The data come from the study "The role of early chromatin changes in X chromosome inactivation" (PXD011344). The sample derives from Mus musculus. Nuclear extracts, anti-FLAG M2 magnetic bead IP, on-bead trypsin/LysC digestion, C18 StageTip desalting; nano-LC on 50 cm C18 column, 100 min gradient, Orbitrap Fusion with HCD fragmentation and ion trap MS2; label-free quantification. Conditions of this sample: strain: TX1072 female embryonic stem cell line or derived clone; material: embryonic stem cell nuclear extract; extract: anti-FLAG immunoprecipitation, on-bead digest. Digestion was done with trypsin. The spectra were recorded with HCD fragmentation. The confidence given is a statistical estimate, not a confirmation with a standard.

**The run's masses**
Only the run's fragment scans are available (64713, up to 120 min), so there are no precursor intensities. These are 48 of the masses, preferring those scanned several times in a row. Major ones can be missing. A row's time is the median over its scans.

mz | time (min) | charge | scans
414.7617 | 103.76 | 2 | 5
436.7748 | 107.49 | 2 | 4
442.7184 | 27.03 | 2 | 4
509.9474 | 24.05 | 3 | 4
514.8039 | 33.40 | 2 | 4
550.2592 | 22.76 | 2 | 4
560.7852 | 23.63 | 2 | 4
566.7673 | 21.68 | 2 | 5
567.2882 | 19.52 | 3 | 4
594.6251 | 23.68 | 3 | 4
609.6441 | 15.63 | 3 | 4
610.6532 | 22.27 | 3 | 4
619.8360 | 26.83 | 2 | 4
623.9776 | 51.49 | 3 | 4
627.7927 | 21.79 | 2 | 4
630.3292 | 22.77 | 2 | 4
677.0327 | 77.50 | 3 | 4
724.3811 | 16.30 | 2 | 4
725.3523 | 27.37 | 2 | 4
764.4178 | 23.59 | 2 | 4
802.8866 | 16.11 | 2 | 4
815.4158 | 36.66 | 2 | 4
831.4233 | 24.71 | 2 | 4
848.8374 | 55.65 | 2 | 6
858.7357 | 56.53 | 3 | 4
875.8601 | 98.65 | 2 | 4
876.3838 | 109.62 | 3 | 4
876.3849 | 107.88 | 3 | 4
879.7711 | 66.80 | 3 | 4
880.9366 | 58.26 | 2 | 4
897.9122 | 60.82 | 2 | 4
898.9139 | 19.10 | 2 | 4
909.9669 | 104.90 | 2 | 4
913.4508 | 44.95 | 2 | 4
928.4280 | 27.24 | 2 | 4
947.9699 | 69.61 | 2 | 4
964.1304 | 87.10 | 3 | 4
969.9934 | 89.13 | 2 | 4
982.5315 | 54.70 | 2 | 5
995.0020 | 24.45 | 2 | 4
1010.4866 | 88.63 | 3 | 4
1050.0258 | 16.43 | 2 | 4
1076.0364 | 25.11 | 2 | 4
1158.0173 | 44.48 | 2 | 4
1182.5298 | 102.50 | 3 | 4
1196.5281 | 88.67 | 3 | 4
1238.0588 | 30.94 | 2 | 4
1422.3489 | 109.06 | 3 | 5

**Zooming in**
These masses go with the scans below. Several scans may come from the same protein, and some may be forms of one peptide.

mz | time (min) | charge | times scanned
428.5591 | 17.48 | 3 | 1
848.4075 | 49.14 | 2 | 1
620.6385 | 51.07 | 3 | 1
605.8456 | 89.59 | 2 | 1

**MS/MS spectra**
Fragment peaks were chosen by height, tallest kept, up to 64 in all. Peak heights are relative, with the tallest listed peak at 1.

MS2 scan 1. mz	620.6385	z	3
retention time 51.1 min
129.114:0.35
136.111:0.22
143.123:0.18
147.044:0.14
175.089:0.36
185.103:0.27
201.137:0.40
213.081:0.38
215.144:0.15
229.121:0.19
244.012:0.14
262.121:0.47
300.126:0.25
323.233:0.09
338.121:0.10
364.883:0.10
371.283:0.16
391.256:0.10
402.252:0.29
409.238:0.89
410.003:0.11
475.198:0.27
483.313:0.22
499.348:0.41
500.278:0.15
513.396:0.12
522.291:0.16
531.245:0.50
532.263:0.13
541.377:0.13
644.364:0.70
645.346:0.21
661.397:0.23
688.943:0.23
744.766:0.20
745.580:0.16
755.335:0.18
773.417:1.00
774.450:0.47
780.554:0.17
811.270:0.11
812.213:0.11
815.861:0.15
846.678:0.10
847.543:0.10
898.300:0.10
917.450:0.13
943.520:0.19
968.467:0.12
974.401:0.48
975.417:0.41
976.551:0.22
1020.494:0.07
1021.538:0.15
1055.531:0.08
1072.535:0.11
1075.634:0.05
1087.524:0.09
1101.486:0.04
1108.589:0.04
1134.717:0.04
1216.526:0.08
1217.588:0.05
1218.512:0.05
Call: TVHSMTMEGIEIENLR
Match probability: 90%
Next best: none in contention
From: a variant or close relative of Centromere-associated protein E (Cenpe, Q6RT24)
Assigned peaks:
129.114,Imm-R
402.252,y3
644.364,y5
773.417,y6
943.520,y8
974.401,b9
975.417,b9 13C
1055.531,y9-NH3
1072.535,y9
1087.524,b10
1216.526,b11

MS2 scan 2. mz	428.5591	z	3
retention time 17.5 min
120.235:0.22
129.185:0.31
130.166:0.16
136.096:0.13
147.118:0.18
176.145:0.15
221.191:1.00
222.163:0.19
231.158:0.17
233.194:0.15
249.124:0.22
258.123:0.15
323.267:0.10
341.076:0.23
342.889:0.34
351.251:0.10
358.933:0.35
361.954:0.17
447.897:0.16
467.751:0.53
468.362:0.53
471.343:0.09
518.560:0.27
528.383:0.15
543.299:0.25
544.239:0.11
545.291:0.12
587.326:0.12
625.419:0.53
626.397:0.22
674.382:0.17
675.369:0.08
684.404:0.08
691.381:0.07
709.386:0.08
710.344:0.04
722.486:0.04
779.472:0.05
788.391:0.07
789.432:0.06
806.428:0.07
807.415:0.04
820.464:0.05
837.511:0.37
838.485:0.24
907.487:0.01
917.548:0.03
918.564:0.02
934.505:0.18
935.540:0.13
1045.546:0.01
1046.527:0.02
Call: TFTPYERLEK
Match probability: 90%
Next best: none in contention
From: Unconventional myosin-X (Myo10, F8VQB6)
Assigned peaks:
147.118,y1
249.124,b2
467.751,y7++
674.382,y5
934.505,y7

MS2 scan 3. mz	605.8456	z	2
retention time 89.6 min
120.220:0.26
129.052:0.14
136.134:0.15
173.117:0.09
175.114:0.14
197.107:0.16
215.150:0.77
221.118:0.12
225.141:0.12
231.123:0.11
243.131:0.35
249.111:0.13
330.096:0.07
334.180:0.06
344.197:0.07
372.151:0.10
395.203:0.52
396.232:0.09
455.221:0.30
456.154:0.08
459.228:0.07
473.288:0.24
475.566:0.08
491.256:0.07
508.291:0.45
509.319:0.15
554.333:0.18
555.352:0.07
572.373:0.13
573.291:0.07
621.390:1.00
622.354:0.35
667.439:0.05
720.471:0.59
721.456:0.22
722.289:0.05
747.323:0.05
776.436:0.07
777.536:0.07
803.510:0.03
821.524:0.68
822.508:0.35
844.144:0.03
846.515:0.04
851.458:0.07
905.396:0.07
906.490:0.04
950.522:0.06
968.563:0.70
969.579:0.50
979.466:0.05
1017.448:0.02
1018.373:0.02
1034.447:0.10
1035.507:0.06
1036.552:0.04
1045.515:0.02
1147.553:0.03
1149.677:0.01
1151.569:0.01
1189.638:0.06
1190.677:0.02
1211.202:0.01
Call: ELFTVLLGYR
Match probability: 99%
Next best: none in contention
From: Mcf.2 transforming sequence (Mcf2, Q8BLE2)
Assigned peaks:
175.114,y1
243.131,b2
334.180,int LGY
395.203,y3
491.256,b4
508.291,y4
621.390,y5
950.522,y8-H2O
968.563,y8
969.579,y8 13C
1036.552,b9

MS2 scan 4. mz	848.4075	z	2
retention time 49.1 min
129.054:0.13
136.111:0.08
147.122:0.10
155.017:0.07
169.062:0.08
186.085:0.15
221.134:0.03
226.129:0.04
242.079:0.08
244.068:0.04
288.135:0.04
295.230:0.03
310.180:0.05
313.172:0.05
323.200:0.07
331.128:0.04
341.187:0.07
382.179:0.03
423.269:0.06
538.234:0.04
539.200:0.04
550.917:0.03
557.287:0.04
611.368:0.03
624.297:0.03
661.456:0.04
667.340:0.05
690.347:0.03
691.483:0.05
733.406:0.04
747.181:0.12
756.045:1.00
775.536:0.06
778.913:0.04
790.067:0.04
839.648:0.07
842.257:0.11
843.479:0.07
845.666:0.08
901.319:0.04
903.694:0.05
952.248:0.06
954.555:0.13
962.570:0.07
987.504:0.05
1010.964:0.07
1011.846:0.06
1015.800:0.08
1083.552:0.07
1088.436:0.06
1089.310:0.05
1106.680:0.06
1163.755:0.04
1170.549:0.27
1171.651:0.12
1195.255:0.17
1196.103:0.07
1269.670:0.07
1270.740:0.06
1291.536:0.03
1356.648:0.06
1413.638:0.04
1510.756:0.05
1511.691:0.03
Call: GQPGSVSESSIEDLYK
Match probability: 99%
Next best: none in contention
From: Spermatogenesis- and oogenesis-specific basic helix-loop-helix-containing protein 2 (Sohlh2, Q9D489)
Assigned peaks:
169.062,b2-NH3
186.085,b2
310.180,y2
423.269,y3
667.340,y5
1083.552,y9
1170.549,y10
1269.670,y11
1356.648,y12
1413.638,y13
1510.756,y14

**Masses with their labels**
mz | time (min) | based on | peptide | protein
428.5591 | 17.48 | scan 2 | TFTPYERLEK | Myo10
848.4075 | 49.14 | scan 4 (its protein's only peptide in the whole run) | GQPGSVSESSIEDLYK | Sohlh2 (rests on one peptide)
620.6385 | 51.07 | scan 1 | TVHSMTMEGIEIENLR | a variant or close relative of Cenpe
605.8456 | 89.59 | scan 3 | ELFTVLLGYR | Mcf2